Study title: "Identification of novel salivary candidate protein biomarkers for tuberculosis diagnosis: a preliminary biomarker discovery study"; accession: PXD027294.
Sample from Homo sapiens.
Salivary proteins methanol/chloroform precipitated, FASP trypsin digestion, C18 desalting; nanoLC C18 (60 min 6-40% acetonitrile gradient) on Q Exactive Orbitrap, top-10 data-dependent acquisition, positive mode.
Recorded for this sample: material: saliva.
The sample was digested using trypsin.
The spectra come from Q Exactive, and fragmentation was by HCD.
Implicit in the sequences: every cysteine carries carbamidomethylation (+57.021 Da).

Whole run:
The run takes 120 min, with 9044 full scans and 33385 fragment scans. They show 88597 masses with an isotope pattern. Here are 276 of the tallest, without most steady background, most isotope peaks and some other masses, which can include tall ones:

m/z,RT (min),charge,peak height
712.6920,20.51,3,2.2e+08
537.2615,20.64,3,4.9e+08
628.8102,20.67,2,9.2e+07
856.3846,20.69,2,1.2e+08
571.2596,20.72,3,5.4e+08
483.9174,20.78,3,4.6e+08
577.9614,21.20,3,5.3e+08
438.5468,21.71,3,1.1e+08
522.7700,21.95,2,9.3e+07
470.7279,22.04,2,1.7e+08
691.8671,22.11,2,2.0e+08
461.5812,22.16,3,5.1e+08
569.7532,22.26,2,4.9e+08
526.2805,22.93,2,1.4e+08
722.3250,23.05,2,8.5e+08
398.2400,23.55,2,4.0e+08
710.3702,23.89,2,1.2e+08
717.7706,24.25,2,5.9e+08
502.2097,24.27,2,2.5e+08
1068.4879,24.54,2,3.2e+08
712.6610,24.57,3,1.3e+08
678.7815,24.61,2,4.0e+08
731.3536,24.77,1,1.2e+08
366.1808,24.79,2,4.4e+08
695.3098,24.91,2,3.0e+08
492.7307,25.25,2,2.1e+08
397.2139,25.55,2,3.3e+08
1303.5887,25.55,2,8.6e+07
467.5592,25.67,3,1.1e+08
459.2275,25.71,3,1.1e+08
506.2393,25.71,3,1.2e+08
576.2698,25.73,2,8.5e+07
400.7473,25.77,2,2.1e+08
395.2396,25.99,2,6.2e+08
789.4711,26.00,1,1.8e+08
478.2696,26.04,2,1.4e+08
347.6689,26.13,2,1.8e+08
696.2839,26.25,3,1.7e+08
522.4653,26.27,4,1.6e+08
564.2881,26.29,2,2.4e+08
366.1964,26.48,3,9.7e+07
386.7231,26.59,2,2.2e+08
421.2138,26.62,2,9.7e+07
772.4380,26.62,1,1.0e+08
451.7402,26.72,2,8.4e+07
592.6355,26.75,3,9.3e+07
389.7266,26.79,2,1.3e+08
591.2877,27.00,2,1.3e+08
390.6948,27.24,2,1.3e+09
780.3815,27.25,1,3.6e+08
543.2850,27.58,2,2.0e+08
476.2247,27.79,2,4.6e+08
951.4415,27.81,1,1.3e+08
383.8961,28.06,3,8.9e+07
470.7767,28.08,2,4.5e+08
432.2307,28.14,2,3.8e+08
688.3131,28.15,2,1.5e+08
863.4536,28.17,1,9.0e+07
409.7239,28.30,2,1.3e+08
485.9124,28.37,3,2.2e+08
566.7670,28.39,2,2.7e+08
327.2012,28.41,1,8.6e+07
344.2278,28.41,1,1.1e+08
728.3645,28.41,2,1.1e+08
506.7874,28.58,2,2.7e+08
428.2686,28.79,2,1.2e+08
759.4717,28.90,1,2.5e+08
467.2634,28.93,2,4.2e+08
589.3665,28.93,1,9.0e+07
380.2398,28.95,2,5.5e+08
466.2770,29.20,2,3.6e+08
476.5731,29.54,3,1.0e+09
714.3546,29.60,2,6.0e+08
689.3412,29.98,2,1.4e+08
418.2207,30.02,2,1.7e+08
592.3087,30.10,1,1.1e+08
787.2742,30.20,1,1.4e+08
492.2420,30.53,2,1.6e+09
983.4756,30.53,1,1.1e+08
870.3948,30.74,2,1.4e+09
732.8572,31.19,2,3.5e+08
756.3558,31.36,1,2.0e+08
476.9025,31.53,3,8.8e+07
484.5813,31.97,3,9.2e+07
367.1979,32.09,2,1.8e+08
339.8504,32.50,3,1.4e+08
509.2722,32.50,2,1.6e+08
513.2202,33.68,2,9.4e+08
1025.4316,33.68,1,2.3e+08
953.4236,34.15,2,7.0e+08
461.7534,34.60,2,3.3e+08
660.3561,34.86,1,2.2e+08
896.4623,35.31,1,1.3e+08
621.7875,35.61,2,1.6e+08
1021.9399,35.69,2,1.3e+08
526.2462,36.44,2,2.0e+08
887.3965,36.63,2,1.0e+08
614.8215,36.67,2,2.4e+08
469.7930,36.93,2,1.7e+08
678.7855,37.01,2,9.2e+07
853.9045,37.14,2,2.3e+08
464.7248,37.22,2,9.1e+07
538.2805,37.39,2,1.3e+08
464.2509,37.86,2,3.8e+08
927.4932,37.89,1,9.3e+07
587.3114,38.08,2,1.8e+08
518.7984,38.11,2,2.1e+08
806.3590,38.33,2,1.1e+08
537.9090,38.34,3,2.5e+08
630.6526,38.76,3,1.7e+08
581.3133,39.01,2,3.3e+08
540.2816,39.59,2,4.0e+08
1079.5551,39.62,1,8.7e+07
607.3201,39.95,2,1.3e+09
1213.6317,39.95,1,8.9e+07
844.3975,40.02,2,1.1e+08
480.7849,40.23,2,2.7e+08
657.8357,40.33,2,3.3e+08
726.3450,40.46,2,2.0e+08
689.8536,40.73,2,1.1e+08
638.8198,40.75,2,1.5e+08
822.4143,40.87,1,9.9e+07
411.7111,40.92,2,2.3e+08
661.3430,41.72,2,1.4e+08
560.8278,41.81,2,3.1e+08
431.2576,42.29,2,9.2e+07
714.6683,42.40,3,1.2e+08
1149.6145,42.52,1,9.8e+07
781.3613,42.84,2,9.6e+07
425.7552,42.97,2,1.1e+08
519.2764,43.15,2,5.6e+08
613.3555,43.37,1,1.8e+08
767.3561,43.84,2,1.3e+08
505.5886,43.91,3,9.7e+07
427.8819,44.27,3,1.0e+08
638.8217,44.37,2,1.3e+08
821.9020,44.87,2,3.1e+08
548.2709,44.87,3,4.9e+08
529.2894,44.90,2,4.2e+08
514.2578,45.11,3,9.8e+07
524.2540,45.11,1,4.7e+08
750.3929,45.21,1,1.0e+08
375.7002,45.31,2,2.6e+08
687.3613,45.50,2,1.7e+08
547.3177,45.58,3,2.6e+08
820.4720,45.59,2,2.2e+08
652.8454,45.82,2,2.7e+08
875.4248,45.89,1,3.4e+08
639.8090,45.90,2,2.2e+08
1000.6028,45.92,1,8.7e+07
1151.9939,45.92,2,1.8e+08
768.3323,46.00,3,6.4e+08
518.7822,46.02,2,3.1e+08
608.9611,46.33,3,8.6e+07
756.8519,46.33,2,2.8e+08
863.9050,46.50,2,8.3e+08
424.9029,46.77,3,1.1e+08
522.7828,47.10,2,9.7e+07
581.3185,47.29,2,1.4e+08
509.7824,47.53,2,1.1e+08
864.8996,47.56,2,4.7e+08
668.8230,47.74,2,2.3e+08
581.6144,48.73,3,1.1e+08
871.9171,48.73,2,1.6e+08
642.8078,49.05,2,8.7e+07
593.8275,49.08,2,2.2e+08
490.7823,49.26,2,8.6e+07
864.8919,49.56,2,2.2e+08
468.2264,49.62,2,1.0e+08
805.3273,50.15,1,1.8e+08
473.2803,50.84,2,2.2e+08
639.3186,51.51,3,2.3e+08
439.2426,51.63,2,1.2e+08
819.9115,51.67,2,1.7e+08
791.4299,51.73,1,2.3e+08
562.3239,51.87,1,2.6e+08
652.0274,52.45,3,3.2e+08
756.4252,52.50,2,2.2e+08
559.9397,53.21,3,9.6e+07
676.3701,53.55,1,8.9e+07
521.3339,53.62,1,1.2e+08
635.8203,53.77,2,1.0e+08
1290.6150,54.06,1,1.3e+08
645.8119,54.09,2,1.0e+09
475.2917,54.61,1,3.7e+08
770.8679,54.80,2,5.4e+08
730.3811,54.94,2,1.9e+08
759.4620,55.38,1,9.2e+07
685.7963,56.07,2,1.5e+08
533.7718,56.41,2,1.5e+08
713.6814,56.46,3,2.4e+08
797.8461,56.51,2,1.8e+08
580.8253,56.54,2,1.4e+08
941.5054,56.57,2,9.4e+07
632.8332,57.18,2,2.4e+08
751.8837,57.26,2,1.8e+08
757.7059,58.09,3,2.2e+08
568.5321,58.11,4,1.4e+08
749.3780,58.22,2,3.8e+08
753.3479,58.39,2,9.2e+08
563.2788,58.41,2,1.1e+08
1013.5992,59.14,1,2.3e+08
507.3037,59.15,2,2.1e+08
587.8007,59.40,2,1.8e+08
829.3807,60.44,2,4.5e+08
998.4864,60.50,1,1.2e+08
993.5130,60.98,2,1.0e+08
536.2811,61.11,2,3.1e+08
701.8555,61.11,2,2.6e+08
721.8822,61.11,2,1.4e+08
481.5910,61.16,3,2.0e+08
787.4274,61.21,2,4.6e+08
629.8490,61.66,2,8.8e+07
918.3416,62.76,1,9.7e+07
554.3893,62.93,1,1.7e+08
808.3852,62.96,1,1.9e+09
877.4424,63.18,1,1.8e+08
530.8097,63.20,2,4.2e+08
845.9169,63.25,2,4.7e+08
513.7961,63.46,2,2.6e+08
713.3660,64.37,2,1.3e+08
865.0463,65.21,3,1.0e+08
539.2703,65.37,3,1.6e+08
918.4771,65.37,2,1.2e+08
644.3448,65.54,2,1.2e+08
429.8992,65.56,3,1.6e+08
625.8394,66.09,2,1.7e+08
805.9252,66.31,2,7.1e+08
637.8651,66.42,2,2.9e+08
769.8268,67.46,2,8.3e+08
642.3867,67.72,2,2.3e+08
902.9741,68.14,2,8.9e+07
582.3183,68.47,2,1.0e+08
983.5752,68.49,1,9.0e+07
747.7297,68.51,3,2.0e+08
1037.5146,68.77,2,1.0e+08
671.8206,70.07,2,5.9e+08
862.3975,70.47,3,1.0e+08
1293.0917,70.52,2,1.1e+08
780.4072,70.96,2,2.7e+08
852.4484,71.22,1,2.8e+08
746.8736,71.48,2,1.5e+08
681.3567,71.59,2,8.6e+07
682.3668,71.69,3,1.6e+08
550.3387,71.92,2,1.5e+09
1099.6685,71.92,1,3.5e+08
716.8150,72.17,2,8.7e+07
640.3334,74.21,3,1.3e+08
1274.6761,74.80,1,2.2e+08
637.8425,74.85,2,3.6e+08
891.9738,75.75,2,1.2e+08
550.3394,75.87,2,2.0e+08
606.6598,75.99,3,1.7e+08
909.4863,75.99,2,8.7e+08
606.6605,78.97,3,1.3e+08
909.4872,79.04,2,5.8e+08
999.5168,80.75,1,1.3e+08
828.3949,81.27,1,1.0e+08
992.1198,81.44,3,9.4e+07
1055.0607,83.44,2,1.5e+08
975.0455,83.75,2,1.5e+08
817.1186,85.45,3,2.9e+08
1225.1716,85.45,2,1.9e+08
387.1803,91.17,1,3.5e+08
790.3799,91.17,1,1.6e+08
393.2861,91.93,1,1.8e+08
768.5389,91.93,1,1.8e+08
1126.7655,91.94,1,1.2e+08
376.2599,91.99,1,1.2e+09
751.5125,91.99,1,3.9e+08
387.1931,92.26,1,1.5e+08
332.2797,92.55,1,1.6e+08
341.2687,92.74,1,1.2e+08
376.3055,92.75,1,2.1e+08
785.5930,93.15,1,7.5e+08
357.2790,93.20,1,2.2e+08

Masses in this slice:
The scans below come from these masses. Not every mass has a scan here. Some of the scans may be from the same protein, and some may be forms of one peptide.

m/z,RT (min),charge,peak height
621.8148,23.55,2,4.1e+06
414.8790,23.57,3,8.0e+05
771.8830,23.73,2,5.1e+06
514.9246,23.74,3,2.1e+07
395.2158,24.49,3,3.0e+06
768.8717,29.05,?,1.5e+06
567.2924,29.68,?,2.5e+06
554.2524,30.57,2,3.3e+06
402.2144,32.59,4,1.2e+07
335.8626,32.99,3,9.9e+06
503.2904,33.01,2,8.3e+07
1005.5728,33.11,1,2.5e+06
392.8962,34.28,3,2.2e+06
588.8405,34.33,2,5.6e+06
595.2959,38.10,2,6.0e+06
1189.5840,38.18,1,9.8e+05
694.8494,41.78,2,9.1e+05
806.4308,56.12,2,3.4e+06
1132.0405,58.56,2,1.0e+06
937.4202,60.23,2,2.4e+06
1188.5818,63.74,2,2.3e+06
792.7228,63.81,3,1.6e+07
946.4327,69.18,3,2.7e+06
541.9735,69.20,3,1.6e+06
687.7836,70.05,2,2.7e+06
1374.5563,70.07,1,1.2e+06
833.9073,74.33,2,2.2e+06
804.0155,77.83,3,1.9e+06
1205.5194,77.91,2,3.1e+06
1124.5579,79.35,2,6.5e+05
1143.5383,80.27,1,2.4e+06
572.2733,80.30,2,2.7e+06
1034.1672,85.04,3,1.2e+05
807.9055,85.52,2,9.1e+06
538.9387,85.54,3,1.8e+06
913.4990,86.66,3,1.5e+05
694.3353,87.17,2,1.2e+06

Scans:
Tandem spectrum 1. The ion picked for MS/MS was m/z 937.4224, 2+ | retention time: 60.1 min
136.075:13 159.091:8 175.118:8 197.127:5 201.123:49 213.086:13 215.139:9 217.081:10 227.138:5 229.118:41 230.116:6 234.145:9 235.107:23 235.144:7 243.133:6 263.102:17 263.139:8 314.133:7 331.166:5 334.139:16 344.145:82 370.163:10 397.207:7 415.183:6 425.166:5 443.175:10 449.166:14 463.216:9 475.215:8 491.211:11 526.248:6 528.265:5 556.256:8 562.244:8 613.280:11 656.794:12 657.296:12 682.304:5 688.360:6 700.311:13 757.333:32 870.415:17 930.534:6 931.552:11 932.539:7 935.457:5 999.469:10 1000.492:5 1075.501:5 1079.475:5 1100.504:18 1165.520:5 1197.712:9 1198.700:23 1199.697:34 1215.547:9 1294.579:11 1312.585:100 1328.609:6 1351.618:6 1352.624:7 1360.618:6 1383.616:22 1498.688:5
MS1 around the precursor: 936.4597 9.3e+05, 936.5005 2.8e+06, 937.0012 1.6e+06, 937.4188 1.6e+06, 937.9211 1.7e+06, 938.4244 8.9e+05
Interpreted peaks: 136.075 immonium Y, 201.123 a2, 213.086 PD internal, 215.139 EL-CO internal, 217.081 DT internal, 229.118 b2, 234.145 y2, 235.107 DF-CO internal, 243.133 EL internal, 263.102 DF internal, 314.133 PDT internal, 334.139 DFA internal, 344.145 b3, 397.207 y3, 443.175 PDTE internal, 463.216 a4, 491.211 b4, 526.248 y4, 556.256 PDTEL internal, 562.244 b5, 613.280 y5, 656.794 y12^2, 657.296 y12^2 isotope, 682.304 y6-H2O, 700.311 y6, 757.333 y7, 870.415 y8, 999.469 y9, 1100.504 y10, 1215.547 y11, 1294.579 y12-H2O, 1312.585 y12, 1383.616 y13
Peptide: DLDFAPDTELGSSEYSK (confidence 99%)

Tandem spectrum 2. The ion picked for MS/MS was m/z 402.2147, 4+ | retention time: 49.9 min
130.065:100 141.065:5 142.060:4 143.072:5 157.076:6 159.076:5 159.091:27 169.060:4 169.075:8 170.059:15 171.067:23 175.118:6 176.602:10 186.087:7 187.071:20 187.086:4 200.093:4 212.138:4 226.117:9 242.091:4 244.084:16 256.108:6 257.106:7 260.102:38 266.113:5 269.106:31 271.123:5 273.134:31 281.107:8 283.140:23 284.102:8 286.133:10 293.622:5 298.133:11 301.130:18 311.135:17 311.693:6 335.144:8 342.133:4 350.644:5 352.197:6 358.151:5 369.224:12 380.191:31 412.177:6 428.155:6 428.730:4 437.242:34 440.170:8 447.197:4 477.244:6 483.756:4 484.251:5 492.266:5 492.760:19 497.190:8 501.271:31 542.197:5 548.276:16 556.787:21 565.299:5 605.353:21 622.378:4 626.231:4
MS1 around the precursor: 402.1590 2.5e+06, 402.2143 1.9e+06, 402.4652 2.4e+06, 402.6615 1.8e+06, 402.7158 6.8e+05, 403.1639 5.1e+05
Interpreted peaks: 175.118 y1, 176.602 y3-NH3^2, 226.117 b2, 266.113 b3-NH3, 283.140 b3, 311.693 y5^2, 352.197 y3-NH3, 369.224 y3, 380.191 b4, 428.730 y8-NH3^2, 437.242 y8^2, 477.244 b5, 492.760 y9-NH3^2, 501.271 y9^2, 556.787 y10-NH3^2, 565.299 y10^2, 605.353 y5-NH3, 622.378 y5
Peptide: PQGPPQQGGHPRPPR (confidence 90%)

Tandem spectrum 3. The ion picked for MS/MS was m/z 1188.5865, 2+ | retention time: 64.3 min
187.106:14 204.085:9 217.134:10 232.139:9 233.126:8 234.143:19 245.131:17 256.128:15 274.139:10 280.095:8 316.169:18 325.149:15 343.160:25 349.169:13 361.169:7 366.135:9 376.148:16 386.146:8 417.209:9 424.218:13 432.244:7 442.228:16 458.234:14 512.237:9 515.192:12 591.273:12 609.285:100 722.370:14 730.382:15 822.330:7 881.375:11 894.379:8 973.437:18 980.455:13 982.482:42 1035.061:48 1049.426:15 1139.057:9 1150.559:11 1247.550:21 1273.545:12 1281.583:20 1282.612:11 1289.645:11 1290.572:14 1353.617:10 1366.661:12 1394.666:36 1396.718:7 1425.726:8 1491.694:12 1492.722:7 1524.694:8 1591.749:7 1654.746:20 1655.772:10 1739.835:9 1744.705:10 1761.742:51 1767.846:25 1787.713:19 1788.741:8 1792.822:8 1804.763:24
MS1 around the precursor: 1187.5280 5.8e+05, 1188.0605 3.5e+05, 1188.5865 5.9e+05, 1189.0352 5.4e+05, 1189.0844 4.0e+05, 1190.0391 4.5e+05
Interpreted peaks: 217.134 a2, 234.143 y2, 245.131 b2, 316.169 b3, 349.169 y3, 376.148 PYD internal, 512.237 y4, 591.273 y5-H2O, 609.285 y5, 722.370 y6, 982.482 y8, 1281.583 b12, 1289.645 y11, 1394.666 b13, 1491.694 y13
Peptide: LMAVNQEVSDHGLPYLPYDSK (confidence 99%)

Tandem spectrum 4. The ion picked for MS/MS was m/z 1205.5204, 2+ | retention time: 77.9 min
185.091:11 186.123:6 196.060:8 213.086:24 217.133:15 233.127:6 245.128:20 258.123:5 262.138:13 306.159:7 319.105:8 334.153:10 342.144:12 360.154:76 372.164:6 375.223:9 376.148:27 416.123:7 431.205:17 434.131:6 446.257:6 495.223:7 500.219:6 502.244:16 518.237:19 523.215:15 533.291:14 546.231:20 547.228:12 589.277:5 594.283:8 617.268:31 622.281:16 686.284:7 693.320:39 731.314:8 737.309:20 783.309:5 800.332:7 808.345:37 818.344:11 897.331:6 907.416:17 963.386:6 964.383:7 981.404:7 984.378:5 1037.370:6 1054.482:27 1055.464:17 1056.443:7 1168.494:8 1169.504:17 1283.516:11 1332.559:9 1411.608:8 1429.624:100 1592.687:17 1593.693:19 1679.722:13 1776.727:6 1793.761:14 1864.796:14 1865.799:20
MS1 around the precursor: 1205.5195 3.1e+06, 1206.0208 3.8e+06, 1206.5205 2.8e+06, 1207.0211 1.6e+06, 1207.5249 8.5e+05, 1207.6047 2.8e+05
Interpreted peaks: 185.091 a2, 213.086 b2, 217.133 PF-CO internal, 245.128 PF internal, 258.123 WA internal, 262.138 y2, 306.159 FW-CO internal, 319.105 CSA internal, 334.153 FW internal, 342.144 b3-H2O, 360.154 b3, 372.164 WAN internal, 375.223 y3, 376.148 PYD internal, 431.205 PFW internal, 434.131 DCSA internal, 446.257 y4, 502.244 PFWA internal, 518.237 a4, 523.215 PYDF internal, 533.291 y5, 546.231 b4, 589.277 a5, 617.268 b5, 622.281 PYDFV internal, 693.320 y6, 731.314 b6, 737.309 PYDFVD internal, 800.332 b7-H2O, 808.345 y7, 818.344 b7, 907.416 y8, 963.386 b8-H2O, 964.383 b8-NH3, 981.404 b8, 1054.482 y9, 1169.504 y10, 1332.559 y11, 1411.608 y12-H2O, 1429.624 y12, 1592.687 y13, 1593.693 y13 isotope, 1679.722 y14, 1776.727 y15-NH3, 1793.761 y15, 1864.796 y16, 1865.799 y16 isotope
Peptide: DPFWANSYPYDFVDCSAIDK (confidence 99%)

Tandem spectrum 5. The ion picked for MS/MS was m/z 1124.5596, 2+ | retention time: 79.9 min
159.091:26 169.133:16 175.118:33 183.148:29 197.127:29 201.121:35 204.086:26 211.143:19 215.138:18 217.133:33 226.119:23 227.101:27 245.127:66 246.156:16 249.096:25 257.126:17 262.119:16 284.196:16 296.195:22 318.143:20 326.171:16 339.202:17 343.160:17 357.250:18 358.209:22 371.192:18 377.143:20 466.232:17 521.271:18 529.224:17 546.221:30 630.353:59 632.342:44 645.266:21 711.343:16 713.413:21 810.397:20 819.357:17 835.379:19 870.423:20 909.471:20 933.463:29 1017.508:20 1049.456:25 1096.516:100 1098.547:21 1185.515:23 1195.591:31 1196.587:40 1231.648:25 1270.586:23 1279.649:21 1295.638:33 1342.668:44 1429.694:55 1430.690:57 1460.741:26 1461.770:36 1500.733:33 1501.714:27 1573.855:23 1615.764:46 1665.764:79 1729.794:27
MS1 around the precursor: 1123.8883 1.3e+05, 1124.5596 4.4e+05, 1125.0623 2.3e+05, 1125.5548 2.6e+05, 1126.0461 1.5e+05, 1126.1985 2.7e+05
Interpreted peaks: 175.118 y1, 245.127 y2-NH3, 630.353 y6, 933.463 y9, 1096.516 y10, 1195.591 y11, 1196.587 y11 isotope, 1342.668 y12, 1429.694 y13, 1430.690 y13 isotope, 1500.733 y14, 1615.764 y15
Peptide: ALTSFLDASFVYSSEPSLASR (confidence 90%)

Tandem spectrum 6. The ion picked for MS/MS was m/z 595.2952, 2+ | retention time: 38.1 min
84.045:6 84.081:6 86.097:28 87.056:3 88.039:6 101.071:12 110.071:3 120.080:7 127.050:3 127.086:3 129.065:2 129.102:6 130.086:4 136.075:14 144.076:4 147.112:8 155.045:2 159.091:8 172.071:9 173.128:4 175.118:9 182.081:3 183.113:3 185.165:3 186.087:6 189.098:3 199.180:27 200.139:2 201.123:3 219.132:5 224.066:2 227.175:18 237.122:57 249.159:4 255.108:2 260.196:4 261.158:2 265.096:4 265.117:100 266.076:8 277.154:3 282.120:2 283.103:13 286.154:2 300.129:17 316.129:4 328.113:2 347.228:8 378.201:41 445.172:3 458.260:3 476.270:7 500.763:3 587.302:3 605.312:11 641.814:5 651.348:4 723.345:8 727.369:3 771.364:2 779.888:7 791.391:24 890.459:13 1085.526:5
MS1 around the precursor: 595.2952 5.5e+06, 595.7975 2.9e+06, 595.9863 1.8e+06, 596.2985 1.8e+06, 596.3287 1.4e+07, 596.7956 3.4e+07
Interpreted peaks: 84.045 immonium E-H2O, 84.081 immonium K-NH3, 86.097 immonium L/I, 87.056 a1, 101.071 immonium Q, 129.102 y1-H2O, 130.086 y1-NH3, 144.076 a2, 147.112 y1, 155.045 b2-NH3, 159.091 immonium W, 172.071 b2, 260.196 y2, 282.120 b3-H2O, 283.103 b3-NH3, 300.129 b3, 347.228 y3, 445.172 WEE internal, 458.260 y4-H2O, 476.270 y4, 587.302 y5-H2O, 605.312 y5, 791.391 y6, 890.459 y7
Peptide: NGQVWEESLK (confidence 99%)

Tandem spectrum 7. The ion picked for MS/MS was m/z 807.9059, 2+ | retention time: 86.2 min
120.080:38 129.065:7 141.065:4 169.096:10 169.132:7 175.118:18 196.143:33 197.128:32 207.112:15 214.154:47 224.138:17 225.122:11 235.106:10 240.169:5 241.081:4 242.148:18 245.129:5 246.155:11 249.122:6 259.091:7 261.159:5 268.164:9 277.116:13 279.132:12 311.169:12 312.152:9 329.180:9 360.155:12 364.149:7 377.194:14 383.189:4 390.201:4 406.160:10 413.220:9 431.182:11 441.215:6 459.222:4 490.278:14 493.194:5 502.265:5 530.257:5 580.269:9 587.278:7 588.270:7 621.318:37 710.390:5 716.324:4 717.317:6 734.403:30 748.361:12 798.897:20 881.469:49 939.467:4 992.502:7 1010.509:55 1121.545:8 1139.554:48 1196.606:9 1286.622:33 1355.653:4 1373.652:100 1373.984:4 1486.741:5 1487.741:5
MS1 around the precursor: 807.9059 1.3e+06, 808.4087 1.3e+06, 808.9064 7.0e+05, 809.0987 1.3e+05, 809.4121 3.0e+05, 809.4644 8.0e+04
Interpreted peaks: 120.080 immonium F, 175.118 y1, 207.112 SF-CO internal, 214.154 a2, 224.138 b2-H2O, 225.122 b2-NH3, 235.106 SF internal, 241.081 EE-H2O internal, 242.148 b2, 245.129 IM internal, 246.155 y2, 249.122 FE-CO internal, 259.091 EE internal, 261.159 FI internal, 277.116 FE internal, 311.169 b3-H2O, 312.152 b3-NH3, 329.180 b3, 364.149 SFE internal, 377.194 y3, 390.201 EFI internal, 406.160 FEE internal, 459.222 b4-NH3, 490.278 y4, 493.194 SFEE internal, 587.278 b5-H2O, 621.318 y5, 716.324 b6-H2O, 734.403 y6, 798.897 precursor-H2O^2, 881.469 y7, 992.502 y8-H2O, 1010.509 y8, 1121.545 y9-H2O, 1139.554 y9, 1286.622 y10, 1355.653 y11-H2O, 1373.652 y11, 1486.741 y12, 1487.741 y12 isotope
Peptide: QLSFEEFIMLMAR (confidence 99%)

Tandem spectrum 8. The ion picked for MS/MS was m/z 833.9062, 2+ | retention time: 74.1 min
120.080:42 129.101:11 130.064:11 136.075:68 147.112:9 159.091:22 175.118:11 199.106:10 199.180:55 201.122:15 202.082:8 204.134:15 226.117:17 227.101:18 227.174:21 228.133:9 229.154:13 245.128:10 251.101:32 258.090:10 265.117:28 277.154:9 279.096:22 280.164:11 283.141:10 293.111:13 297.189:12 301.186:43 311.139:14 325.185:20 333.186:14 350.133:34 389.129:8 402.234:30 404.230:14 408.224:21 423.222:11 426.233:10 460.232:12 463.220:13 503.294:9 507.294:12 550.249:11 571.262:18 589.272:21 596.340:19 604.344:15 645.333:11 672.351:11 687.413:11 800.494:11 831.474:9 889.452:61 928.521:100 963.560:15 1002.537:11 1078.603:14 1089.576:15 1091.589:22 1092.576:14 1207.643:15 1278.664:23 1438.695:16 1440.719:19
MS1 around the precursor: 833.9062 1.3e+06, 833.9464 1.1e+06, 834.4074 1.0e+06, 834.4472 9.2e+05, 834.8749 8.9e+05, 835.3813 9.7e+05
Interpreted peaks: 120.080 immonium F, 129.101 y1-H2O, 136.075 immonium Y, 147.112 y1, 159.091 immonium W, 204.134 y2, 265.117 a2, 293.111 b2, 301.186 y3, 402.234 y4, 589.272 PFGWT internal, 645.333 y6, 889.452 y8, 1002.537 y9, 1089.576 y10
Peptide: YEDGLSLPFGWTPGK (confidence 99%)

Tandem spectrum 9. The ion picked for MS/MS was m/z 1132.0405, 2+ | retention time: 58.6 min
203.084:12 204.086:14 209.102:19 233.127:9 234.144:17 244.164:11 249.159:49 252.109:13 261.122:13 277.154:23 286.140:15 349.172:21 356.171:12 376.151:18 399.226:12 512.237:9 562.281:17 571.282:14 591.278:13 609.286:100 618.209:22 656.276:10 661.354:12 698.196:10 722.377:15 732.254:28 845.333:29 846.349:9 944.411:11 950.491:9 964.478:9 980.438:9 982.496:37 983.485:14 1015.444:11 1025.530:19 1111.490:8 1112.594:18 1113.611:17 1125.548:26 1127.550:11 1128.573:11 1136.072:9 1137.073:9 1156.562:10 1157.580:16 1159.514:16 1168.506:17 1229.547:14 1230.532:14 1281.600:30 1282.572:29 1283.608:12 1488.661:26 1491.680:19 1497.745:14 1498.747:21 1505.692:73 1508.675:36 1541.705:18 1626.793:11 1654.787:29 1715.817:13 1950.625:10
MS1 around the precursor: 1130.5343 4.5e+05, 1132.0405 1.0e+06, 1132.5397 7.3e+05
Against scan 3, the neutral mass is about 113.09 Da lighter. Shared peaks include that scan's y2, y3, y4, y5, y6 and y8. Shifted by that mass: scan 3's b12 to 1168.506 (b11 here), b13 to 1281.600 (b12 here).
Interpreted peaks: 203.084 b2, 234.144 y2, 349.172 y3, 376.151 PYD internal, 512.237 y4, 591.278 y5-H2O, 609.286 y5, 656.276 b6-NH3, 722.377 y6, 964.478 y8-H2O, 982.496 y8, 1111.490 b10, 1168.506 b11, 1281.600 b12, 1541.705 b14, 1626.793 a15, 1654.787 b15
Peptide: MAVNQEVSDHGLPYLPYDSK (confidence 90%)

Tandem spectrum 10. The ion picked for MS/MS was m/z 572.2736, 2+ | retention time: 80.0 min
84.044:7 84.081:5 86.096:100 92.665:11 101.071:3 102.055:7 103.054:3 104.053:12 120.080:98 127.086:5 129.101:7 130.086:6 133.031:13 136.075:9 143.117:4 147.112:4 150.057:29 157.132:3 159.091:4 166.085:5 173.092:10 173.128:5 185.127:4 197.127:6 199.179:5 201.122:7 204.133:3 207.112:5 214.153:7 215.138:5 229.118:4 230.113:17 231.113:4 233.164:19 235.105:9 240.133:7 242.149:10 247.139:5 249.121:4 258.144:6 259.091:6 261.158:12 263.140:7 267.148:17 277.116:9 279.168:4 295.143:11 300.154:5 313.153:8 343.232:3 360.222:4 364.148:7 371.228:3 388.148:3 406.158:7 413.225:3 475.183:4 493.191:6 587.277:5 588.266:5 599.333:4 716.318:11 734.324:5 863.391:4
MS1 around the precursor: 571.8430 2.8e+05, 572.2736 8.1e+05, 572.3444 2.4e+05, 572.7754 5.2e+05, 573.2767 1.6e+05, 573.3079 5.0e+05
Compared with scan 7, the neutral mass is about 471.26 Da lighter. Shared peaks include scan 7's b2. Moved by the same mass: that scan's y5 to 150.057 (y1 here), y6 to 263.140 (y2 here).
Interpreted peaks: 84.044 immonium E-H2O, 86.096 immonium L/I, 101.071 a1, 102.055 immonium E, 104.053 immonium M, 120.080 immonium F, 150.057 y1, 173.128 LS-CO internal, 201.122 LS internal, 214.153 a2, 233.164 FI-CO internal, 242.149 b2, 249.121 FE-CO internal, 259.091 EE internal, 261.158 FI internal, 263.140 y2, 277.116 FE internal, 364.148 SFE internal, 388.148 FEE-H2O internal, 406.158 FEE internal, 493.191 SFEE internal, 587.277 b5-H2O, 588.266 b5-NH3, 716.318 b6-H2O, 734.324 b6, 863.391 b7-H2O
Peptide: QLSFEEFIM (confidence 95%)

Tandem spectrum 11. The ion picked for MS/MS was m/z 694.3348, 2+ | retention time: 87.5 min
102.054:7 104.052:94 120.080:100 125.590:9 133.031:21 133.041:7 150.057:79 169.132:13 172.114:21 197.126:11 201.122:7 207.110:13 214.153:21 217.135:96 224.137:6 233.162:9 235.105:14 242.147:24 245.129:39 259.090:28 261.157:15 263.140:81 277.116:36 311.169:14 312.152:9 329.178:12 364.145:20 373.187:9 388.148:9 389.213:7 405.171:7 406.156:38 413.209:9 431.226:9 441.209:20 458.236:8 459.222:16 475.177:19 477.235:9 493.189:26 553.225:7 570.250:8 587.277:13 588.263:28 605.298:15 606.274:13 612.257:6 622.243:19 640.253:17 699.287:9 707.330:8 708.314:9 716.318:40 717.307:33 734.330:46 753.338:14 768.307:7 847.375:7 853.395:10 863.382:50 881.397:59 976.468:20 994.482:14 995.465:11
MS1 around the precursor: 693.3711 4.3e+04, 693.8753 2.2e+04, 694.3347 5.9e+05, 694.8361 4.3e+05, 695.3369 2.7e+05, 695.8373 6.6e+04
Relative to scan 7, this peptide measures about 227.14 Da lighter. The peaks in common include that scan's b2 and b3. Moved by the same mass: scan 7's y3 to 150.057 (y1 here), y4 to 263.140 (y2 here).
Interpreted peaks: 102.054 immonium E, 104.052 immonium M, 120.080 immonium F, 150.057 y1, 201.122 LS internal, 207.110 SF-CO internal, 214.153 a2, 224.137 b2-H2O, 233.162 FI-CO internal, 235.105 SF internal, 242.147 b2, 245.129 y2-H2O, 259.090 EE internal, 261.157 FI internal, 263.140 y2, 277.116 FE internal, 311.169 b3-H2O, 312.152 b3-NH3, 329.178 b3, 364.145 SFE internal, 388.148 FEE-H2O internal, 406.156 FEE internal, 458.236 b4-H2O, 459.222 b4-NH3, 493.189 SFEE internal, 553.225 FEEF internal, 587.277 b5-H2O, 588.263 b5-NH3, 716.318 b6-H2O, 717.307 b6-NH3, 734.330 b6, 863.382 b7-H2O, 881.397 b7, 976.468 b8-H2O, 994.482 b8
Peptide: QLSFEEFIMLM (confidence 99%)

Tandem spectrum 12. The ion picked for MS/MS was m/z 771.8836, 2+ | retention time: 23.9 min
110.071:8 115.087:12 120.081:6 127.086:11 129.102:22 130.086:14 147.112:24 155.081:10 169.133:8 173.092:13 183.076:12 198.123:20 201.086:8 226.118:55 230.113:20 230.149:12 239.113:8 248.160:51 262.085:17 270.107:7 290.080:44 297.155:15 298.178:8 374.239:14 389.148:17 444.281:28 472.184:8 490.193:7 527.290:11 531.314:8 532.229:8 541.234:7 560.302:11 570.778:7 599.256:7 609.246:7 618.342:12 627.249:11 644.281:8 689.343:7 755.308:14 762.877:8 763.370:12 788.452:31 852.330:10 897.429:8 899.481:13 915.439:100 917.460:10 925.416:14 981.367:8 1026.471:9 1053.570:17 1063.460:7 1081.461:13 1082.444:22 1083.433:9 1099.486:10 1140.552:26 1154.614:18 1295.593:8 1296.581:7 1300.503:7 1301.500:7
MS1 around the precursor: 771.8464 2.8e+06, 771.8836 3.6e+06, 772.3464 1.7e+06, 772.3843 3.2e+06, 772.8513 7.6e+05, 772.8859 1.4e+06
Interpreted peaks: 110.071 immonium H, 129.102 y1-H2O, 130.086 y1-NH3, 147.112 y1, 230.149 y2-H2O, 239.113 TH internal, 248.160 y2, 262.085 a2, 290.080 b2, 298.178 PVT internal, 389.148 b3, 444.281 y4, 472.184 b4-H2O, 490.193 b4, 527.290 y10^2, 531.314 y5, 541.234 b10-H2O^2, 599.256 a5, 609.246 b5-H2O, 618.342 y6, 627.249 b5, 755.308 b6, 762.877 precursor-H2O^2, 763.370 precursor-NH3^2, 788.452 y8, 899.481 y9-NH3, 925.416 b8, 1053.570 y10, 1081.461 b10-H2O, 1082.444 b10-NH3, 1099.486 b10, 1154.614 y11, 1295.593 b12
Peptide: CEVTHQGLSSPVTK (confidence 99%)

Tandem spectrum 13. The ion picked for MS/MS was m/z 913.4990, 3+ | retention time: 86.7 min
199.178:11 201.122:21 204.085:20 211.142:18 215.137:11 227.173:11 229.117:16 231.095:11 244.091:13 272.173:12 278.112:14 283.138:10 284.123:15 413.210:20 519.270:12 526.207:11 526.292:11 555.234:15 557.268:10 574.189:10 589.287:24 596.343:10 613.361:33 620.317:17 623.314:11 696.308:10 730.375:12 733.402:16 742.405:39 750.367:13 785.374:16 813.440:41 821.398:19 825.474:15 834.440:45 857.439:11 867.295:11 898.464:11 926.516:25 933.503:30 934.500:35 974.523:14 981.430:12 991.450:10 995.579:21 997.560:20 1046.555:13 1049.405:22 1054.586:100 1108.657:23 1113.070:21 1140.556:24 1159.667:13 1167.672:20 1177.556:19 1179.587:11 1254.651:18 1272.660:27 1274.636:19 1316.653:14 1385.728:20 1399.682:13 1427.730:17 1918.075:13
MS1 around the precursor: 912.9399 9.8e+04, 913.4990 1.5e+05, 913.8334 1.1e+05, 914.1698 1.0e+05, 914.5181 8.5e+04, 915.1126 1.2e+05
Interpreted peaks: 199.178 a2, 227.173 b2, 555.234 PDNID internal, 596.343 y5-NH3, 613.361 y5, 742.405 y6, 813.440 y7, 926.516 y8, 997.560 y9, 1054.586 y10, 1167.672 y11, 1254.651 b12-H2O, 1272.660 b12, 1385.728 b13
Peptide: LLGLYGTPDNIDIWIGAIAEPLVER (confidence 90%)

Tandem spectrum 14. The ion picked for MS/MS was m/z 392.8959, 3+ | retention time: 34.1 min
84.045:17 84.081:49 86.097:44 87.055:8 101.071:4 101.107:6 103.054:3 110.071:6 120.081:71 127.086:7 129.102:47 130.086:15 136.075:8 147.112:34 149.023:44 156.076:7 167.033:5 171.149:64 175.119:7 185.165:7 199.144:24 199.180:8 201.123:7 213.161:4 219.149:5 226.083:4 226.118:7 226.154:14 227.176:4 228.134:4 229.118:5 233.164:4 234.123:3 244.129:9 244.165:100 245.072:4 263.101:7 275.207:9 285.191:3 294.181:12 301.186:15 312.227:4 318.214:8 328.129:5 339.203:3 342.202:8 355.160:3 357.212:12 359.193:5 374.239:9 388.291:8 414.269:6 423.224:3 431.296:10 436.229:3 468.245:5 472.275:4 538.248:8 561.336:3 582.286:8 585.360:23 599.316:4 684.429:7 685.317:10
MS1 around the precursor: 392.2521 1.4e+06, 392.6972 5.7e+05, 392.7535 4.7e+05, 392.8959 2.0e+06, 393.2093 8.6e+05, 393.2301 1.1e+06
Interpreted peaks: 84.045 immonium Q-NH3, 84.081 immonium K-NH3, 86.097 immonium L/I, 87.055 immonium N, 101.071 immonium Q, 101.107 a1, 120.081 immonium F, 129.102 y1-H2O, 130.086 y1-NH3, 147.112 y1, 226.118 b2-H2O, 244.129 b2, 301.186 y2-NH3, 318.214 y2, 339.203 b3-H2O, 357.212 b3, 414.269 y3-NH3, 431.296 y3, 468.245 b4-NH3, 561.336 y4-NH3, 582.286 b5-NH3, 599.316 b5
Peptide: KDLQNFLK[Carbamyl]K (confidence 90%)

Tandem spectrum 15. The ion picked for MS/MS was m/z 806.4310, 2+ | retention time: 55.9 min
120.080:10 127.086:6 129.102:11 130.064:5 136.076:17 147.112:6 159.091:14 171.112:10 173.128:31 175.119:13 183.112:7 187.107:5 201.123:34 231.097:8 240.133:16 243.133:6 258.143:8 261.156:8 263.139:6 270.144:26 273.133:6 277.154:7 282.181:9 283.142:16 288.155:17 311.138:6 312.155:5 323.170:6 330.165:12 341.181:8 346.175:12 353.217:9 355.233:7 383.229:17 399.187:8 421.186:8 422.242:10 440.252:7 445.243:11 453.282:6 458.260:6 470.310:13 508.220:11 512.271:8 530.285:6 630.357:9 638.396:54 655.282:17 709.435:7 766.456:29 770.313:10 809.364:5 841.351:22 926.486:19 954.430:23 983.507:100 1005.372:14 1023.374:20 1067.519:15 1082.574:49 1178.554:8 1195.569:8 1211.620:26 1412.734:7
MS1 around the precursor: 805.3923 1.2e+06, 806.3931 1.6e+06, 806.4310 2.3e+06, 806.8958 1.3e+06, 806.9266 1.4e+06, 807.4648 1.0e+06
Interpreted peaks: 173.128 a2, 175.119 y1, 183.112 b2-H2O, 201.123 b2, 240.133 APA internal, 243.133 LE internal, 270.144 b3-H2O, 288.155 b3, 312.155 SLE-H2O internal, 330.165 SLE internal, 383.229 b4-H2O, 453.282 y4-NH3, 470.310 y4, 512.271 b5-H2O, 530.285 b5, 638.396 y6, 709.435 y7, 766.456 y8, 926.486 y9, 983.507 y10, 1082.574 y11, 1211.620 y12
Peptide: SLSLEVGCGAPAPVVR (confidence 99%)

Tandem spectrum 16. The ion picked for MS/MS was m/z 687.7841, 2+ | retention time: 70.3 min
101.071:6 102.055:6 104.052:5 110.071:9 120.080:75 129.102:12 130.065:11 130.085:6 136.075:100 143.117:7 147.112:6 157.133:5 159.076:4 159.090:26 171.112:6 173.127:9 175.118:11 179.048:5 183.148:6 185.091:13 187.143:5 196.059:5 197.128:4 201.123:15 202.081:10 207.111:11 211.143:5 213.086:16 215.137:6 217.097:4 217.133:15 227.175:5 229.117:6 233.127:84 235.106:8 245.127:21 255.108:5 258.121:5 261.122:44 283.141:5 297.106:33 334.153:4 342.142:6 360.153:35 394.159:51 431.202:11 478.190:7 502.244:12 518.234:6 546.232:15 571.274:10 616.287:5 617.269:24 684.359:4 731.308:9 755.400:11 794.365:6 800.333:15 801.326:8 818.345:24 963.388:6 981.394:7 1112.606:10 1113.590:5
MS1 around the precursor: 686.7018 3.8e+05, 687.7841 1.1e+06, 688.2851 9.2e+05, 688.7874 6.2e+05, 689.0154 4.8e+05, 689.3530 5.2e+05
Relative to scan 4, this peptide measures about 1035.47 Da lighter. Shared peaks include scan 4's b2, b3, b4, b5, b6 and b7. Shifted by that mass: scan 4's y12 to 394.159 (y3 here).
Interpreted peaks: 120.080 immonium F, 136.075 immonium Y, 159.090 immonium W, 185.091 a2, 202.081 NS internal, 213.086 b2, 217.133 PF-CO internal, 233.127 YP-CO internal, 245.127 PF internal, 258.121 WA internal, 261.122 YP internal, 297.106 y2, 334.153 FW internal, 342.142 b3-H2O, 360.153 b3, 394.159 y3, 502.244 PFWA internal, 518.234 a4, 546.232 b4, 616.287 PFWAN internal, 617.269 b5, 731.308 b6, 800.333 b7-H2O, 818.345 b7, 963.388 b8-H2O
Peptide: DPFWANSYPYD (confidence 99%)

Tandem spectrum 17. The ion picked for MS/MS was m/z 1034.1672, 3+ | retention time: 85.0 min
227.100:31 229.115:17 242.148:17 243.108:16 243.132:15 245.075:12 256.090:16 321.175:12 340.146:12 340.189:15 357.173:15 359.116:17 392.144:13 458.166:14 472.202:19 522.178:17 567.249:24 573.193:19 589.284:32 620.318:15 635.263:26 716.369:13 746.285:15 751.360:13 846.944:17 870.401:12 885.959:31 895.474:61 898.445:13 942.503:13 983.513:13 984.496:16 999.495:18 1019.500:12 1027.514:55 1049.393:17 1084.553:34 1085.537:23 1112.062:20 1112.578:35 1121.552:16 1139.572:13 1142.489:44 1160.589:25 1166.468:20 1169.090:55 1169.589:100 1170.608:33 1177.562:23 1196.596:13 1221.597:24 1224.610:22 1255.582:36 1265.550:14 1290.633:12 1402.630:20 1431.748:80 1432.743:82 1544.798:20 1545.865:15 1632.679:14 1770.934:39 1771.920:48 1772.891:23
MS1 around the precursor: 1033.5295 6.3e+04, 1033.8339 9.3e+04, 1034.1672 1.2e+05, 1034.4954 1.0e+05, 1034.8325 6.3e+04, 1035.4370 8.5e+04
Interpreted peaks: 229.115 b2, 340.146 b3-H2O, 359.116 DEN internal, 472.202 b4, 522.178 DENY internal, 635.263 b5, 716.369 y11^2, 746.285 b6-H2O, 885.959 y14^2, 983.513 y7, 1027.514 y17^2, 1084.553 y8, 1112.062 y18-NH3^2, 1160.589 y19-NH3^2, 1169.090 y19^2, 1169.589 y19^2 isotope, 1221.597 y9, 1224.610 y20-H2O^2, 1431.748 y11, 1432.743 y11 isotope, 1770.934 y14
Peptide: LDENYQ[Deamidated]PWGPEPELPLHTLFFNTWR (confidence 40%) or LDENYQPWGPEPELPLHTLFFNTWR selected as M+1 (confidence 40%)

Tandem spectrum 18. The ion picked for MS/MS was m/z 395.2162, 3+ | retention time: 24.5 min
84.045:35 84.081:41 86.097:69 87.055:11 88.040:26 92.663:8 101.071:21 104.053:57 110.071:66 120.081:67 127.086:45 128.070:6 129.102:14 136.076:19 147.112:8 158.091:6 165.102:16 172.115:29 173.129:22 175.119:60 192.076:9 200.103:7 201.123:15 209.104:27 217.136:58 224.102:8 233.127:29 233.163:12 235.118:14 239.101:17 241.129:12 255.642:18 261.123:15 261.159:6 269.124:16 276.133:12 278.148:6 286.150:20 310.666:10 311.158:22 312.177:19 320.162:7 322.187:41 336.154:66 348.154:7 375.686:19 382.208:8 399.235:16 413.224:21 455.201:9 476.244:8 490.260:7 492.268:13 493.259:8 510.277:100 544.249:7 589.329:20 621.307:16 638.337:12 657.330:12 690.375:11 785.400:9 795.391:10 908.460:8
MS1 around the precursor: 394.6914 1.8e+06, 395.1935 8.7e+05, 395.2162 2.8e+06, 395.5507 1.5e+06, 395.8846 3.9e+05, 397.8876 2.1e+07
Interpreted peaks: 84.045 immonium Q-NH3, 86.097 immonium L/I, 87.055 a1, 101.071 immonium Q, 110.071 immonium H, 120.081 immonium F, 158.091 y1-NH3, 175.119 y1, 233.163 LF-CO internal, 255.642 y4^2, 261.159 LF internal, 269.124 b2-NH3, 276.133 FQ internal, 286.150 b2, 310.666 y5-H2O^2, 311.158 y5-NH3^2, 312.177 y2, 382.208 b3-NH3, 399.235 b3, 413.224 y3, 492.268 y4-H2O, 510.277 y4, 621.307 y5-NH3, 638.337 y5, 657.330 b5-NH3, 785.400 y6
Peptide: NK[Carbamyl]LFQPTHR (confidence 65%) or [Carbamyl]-NKLFQPTHR (confidence 25%)
Too few site-determining ions to place the modification firmly.

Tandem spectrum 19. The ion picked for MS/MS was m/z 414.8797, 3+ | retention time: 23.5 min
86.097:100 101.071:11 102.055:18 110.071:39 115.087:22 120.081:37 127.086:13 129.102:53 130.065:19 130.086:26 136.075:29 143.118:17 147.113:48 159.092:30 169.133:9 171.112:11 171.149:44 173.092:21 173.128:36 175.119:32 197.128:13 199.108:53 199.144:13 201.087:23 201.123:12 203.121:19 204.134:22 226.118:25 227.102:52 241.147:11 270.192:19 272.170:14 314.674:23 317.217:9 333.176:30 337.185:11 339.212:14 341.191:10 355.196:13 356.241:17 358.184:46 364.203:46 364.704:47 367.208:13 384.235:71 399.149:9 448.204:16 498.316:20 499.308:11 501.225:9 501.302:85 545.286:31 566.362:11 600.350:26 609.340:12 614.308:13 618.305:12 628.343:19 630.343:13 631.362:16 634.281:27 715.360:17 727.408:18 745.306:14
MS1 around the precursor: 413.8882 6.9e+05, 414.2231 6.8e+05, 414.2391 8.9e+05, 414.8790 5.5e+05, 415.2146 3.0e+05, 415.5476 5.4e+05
Interpreted peaks: 86.097 immonium L/I, 101.071 immonium Q, 102.055 immonium E, 127.086 b2-NH3^2, 129.102 y1-H2O, 130.086 y1-NH3, 147.113 y1, 159.092 immonium W, 241.147 b4^2, 270.192 b2, 333.176 y3, 356.241 a3, 367.208 b3-NH3, 384.235 b3, 448.204 y4, 609.340 b5, 634.281 y5
Peptide: RLNPQWDGEK (confidence 99%)

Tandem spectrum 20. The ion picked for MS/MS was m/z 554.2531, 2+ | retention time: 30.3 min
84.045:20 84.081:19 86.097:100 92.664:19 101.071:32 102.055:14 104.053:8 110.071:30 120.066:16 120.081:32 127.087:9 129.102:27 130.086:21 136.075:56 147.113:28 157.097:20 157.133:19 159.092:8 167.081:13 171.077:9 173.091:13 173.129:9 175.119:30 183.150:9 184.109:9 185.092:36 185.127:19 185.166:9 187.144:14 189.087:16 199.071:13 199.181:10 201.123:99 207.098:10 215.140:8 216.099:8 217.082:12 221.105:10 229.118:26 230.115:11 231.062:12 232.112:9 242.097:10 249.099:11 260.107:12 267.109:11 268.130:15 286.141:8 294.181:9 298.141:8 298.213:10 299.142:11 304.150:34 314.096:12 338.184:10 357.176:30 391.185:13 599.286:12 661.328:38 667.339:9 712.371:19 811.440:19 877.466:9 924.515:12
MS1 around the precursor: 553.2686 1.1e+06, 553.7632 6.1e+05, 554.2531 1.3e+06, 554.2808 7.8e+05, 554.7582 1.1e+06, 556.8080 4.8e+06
Interpreted peaks: 84.045 immonium Q-NH3, 86.097 immonium L/I, 101.071 immonium Q, 102.055 y1-H2O, 104.053 immonium M, 120.066 y1, 189.087 y2-H2O, 201.123 a2, 207.098 y2, 229.118 b2, 286.141 y3-H2O, 304.150 y3, 357.176 b3, 391.185 y4
Peptide: DIQMTQSPST (confidence 99%)

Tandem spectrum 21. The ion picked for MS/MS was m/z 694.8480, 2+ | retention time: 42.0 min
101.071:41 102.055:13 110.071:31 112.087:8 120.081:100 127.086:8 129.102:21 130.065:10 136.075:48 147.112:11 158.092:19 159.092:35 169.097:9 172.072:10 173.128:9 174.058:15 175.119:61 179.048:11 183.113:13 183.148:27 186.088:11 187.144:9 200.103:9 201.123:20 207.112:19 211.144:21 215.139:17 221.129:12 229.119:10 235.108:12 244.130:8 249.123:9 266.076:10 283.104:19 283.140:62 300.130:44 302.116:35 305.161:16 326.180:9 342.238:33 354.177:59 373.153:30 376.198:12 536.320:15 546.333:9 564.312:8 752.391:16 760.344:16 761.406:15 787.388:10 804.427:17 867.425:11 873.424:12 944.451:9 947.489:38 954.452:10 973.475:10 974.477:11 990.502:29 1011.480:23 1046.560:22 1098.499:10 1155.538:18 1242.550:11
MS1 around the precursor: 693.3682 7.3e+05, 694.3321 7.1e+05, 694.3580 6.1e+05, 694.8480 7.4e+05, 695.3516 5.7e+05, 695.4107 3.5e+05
Against scan 6, the neutral mass is about 199.11 Da heavier. Shared peaks include that scan's b2 and b3. Moved by the same mass: scan 6's y3 to 546.333 (y4 here), y5 to 804.427 (y6 here), y6 to 990.502 (y7 here).
Interpreted peaks: 101.071 immonium Q, 102.055 immonium E, 112.087 immonium R-NH3, 158.092 y1-NH3, 159.092 immonium W, 172.072 b2, 175.119 y1, 283.104 b3-NH3, 300.130 b3, 546.333 y4, 787.388 y6-NH3, 804.427 y6, 973.475 y7-NH3, 974.477 y7-NH3 isotope, 990.502 y7
Peptide: NGQVWEESLK[Carbamyl]R (confidence 85%)

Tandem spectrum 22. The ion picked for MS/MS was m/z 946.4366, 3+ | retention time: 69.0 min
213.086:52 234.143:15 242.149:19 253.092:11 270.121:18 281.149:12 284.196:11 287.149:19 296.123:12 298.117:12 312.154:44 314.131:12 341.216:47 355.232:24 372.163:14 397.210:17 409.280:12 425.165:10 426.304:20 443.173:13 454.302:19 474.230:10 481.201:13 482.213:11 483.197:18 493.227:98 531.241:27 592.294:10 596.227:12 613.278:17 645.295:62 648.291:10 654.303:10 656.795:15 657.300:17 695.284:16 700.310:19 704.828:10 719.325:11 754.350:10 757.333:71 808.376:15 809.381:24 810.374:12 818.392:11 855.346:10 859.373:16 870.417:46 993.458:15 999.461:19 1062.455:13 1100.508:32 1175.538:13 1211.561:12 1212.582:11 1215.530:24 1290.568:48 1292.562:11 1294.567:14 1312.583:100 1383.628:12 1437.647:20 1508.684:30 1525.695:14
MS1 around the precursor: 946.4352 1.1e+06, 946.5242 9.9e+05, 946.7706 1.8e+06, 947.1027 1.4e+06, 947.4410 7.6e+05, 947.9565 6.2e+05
Against scan 1, the neutral mass is about 963.46 Da heavier. Shared peaks include that scan's y7, y8, y9, y10, y11, y12, y12^2 and y13. Moved by the same mass: that scan's b5 to 1525.695 (b13 here).
Interpreted peaks: 213.086 PD internal, 234.143 y2, 242.149 QI internal, 253.092 DH internal, 287.149 a2, 296.123 PDT-H2O internal, 298.117 b2-NH3, 314.131 PDT internal, 341.216 QIV internal, 372.163 b3, 397.210 y3, 443.173 PDTE internal, 481.201 DHDL internal, 482.213 b4-H2O, 483.197 b4-NH3, 531.241 b9-H2O^2, 613.278 y5, 645.295 b11-H2O^2, 648.291 y12-NH3^2, 654.303 b11^2, 656.795 y12^2, 657.300 y12^2 isotope, 700.310 y6, 719.325 b12-NH3^2, 754.350 b13-H2O^2, 757.333 y7, 809.381 b7-H2O, 810.374 b7-NH3, 870.417 y8, 999.461 y9, 1062.455 b9-NH3, 1100.508 y10, 1175.538 b10-NH3, 1215.530 y11, 1290.568 b11-NH3, 1294.567 y12-H2O, 1312.583 y12, 1383.628 y13, 1437.647 b12-NH3, 1508.684 b13-NH3, 1525.695 b13
Peptide: QWGQIVDHDLDFAPDTELGSSEYSK (confidence 99%)

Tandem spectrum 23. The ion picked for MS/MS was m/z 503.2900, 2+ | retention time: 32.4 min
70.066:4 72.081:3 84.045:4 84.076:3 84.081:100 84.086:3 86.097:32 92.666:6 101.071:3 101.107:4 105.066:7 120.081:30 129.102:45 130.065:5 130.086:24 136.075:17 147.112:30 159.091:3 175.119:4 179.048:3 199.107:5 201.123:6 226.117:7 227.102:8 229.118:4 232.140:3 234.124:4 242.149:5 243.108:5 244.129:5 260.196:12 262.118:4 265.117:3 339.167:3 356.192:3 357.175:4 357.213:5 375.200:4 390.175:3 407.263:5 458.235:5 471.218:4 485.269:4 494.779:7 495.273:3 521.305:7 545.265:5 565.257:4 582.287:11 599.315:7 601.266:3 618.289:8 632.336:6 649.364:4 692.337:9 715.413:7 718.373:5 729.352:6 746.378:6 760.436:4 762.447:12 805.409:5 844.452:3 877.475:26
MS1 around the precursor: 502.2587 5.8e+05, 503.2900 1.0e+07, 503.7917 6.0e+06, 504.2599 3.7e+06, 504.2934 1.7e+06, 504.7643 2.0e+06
Compared with scan 14, this peptide measures about 171.10 Da lighter. The peaks in common include scan 14's b2, b3, b5 and y1. Moved by the same mass: that scan's y3 to 260.196 (y2 here).
Interpreted peaks: 84.045 immonium Q-NH3, 84.081 immonium K-NH3, 86.097 immonium L/I, 101.071 immonium Q, 101.107 a1, 120.081 immonium F, 129.102 y1-H2O, 130.086 y1-NH3, 147.112 y1, 201.123 DL-CO internal, 226.117 b2-H2O, 227.102 b2-NH3, 229.118 DL internal, 234.124 NF-CO internal, 242.149 LQ internal, 243.108 QN internal, 244.129 b2, 260.196 y2, 262.118 NF internal, 356.192 LQN internal, 357.175 DLQ internal, 357.213 b3, 375.200 NFL internal, 390.175 QNF internal, 407.263 y3, 471.218 DLQN internal, 485.269 b4, 494.779 precursor-NH3^2, 521.305 y4, 582.287 b5-NH3, 599.315 b5, 632.336 y5-NH3, 649.364 y5, 729.352 b6-NH3, 746.378 b6, 762.447 y6, 877.475 y7
Peptide: KDLQNFLK (confidence 99%)

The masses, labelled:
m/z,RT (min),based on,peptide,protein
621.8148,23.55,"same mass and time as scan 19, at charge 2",RLNPQWDGEK,LPO
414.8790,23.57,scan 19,RLNPQWDGEK,LPO
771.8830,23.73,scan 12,CEVTHQGLSSPVTK,Immunoglobulin kappa light chain (P0DOX7) (or a close relative)
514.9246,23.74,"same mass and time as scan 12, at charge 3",CEVTHQGLSSPVTK,Immunoglobulin kappa light chain (P0DOX7) (or a close relative)
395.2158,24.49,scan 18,NK[Carbamyl]LFQPTHR (site uncertain),LPO
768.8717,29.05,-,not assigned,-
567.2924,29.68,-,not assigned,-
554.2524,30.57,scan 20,DIQMTQSPST,Immunoglobulin kappa light chain (P0DOX7) (or a close relative)
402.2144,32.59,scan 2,PQGPPQQGGHPRPPR,-
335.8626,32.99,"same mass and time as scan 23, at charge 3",KDLQNFLK,S100A9
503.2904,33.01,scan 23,KDLQNFLK,S100A9
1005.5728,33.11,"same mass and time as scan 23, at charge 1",KDLQNFLK,S100A9
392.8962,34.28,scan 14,KDLQNFLK[Carbamyl]K,S100A9
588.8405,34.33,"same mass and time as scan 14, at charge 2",KDLQNFLK[Carbamyl]K,S100A9
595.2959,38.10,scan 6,NGQVWEESLK,LPO
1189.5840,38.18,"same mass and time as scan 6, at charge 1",NGQVWEESLK,LPO
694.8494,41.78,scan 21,NGQVWEESLK[Carbamyl]R,LPO
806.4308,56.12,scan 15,SLSLEVGCGAPAPVVR,LPO
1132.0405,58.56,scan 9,MAVNQEVSDHGLPYLPYDSK,LPO
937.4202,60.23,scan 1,DLDFAPDTELGSSEYSK,LPO
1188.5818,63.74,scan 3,LMAVNQEVSDHGLPYLPYDSK,LPO
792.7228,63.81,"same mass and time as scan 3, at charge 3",LMAVNQEVSDHGLPYLPYDSK,LPO
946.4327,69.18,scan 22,QWGQIVDHDLDFAPDTELGSSEYSK,LPO
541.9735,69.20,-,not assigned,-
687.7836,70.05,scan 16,DPFWANSYPYD,LPO
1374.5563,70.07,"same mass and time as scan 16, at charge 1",DPFWANSYPYD,LPO
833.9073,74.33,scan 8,YEDGLSLPFGWTPGK,LPO
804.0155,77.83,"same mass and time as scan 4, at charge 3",DPFWANSYPYDFVDCSAIDK,LPO
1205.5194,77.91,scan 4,DPFWANSYPYDFVDCSAIDK,LPO
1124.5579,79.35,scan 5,ALTSFLDASFVYSSEPSLASR,LPO
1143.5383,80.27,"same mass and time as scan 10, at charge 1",QLSFEEFIM,S100A9
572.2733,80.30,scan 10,QLSFEEFIM,S100A9
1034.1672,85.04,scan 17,LDENYQ[Deamidated]PWGPEPELPLHTLFFNTWR (modification uncertain),LPO
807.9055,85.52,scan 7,QLSFEEFIMLMAR,S100A9
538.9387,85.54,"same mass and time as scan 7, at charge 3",QLSFEEFIMLMAR,S100A9
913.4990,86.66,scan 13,LLGLYGTPDNIDIWIGAIAEPLVER,LPO
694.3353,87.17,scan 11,QLSFEEFIMLM,S100A9

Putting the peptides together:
- Scans 1, 3, 4, 5, 6, 8, 9, 13, 15, 16, 17, 18, 19, 21 and 22: 15 peptides of Lactoperoxidase (LPO, P22079). These scans cover residues 87-97, 116-131, 168-182, 219-243, 299-319, 329-349, 399-408, 478-502, 536-544, 597-621 and 682-701 of its 712 residues.
- Scans 7, 10, 11, 14 and 23: 5 peptides of Protein S100-A9 (S100A9, P06702). These scans cover residues 43-51 and 73-85 of its 114 residues.
- Scans 12 and 20: 2 peptides of Immunoglobulin kappa light chain (P0DOX7). These scans cover residues 1-10 and 194-207 of its 214 residues. Each could also come from a close relative.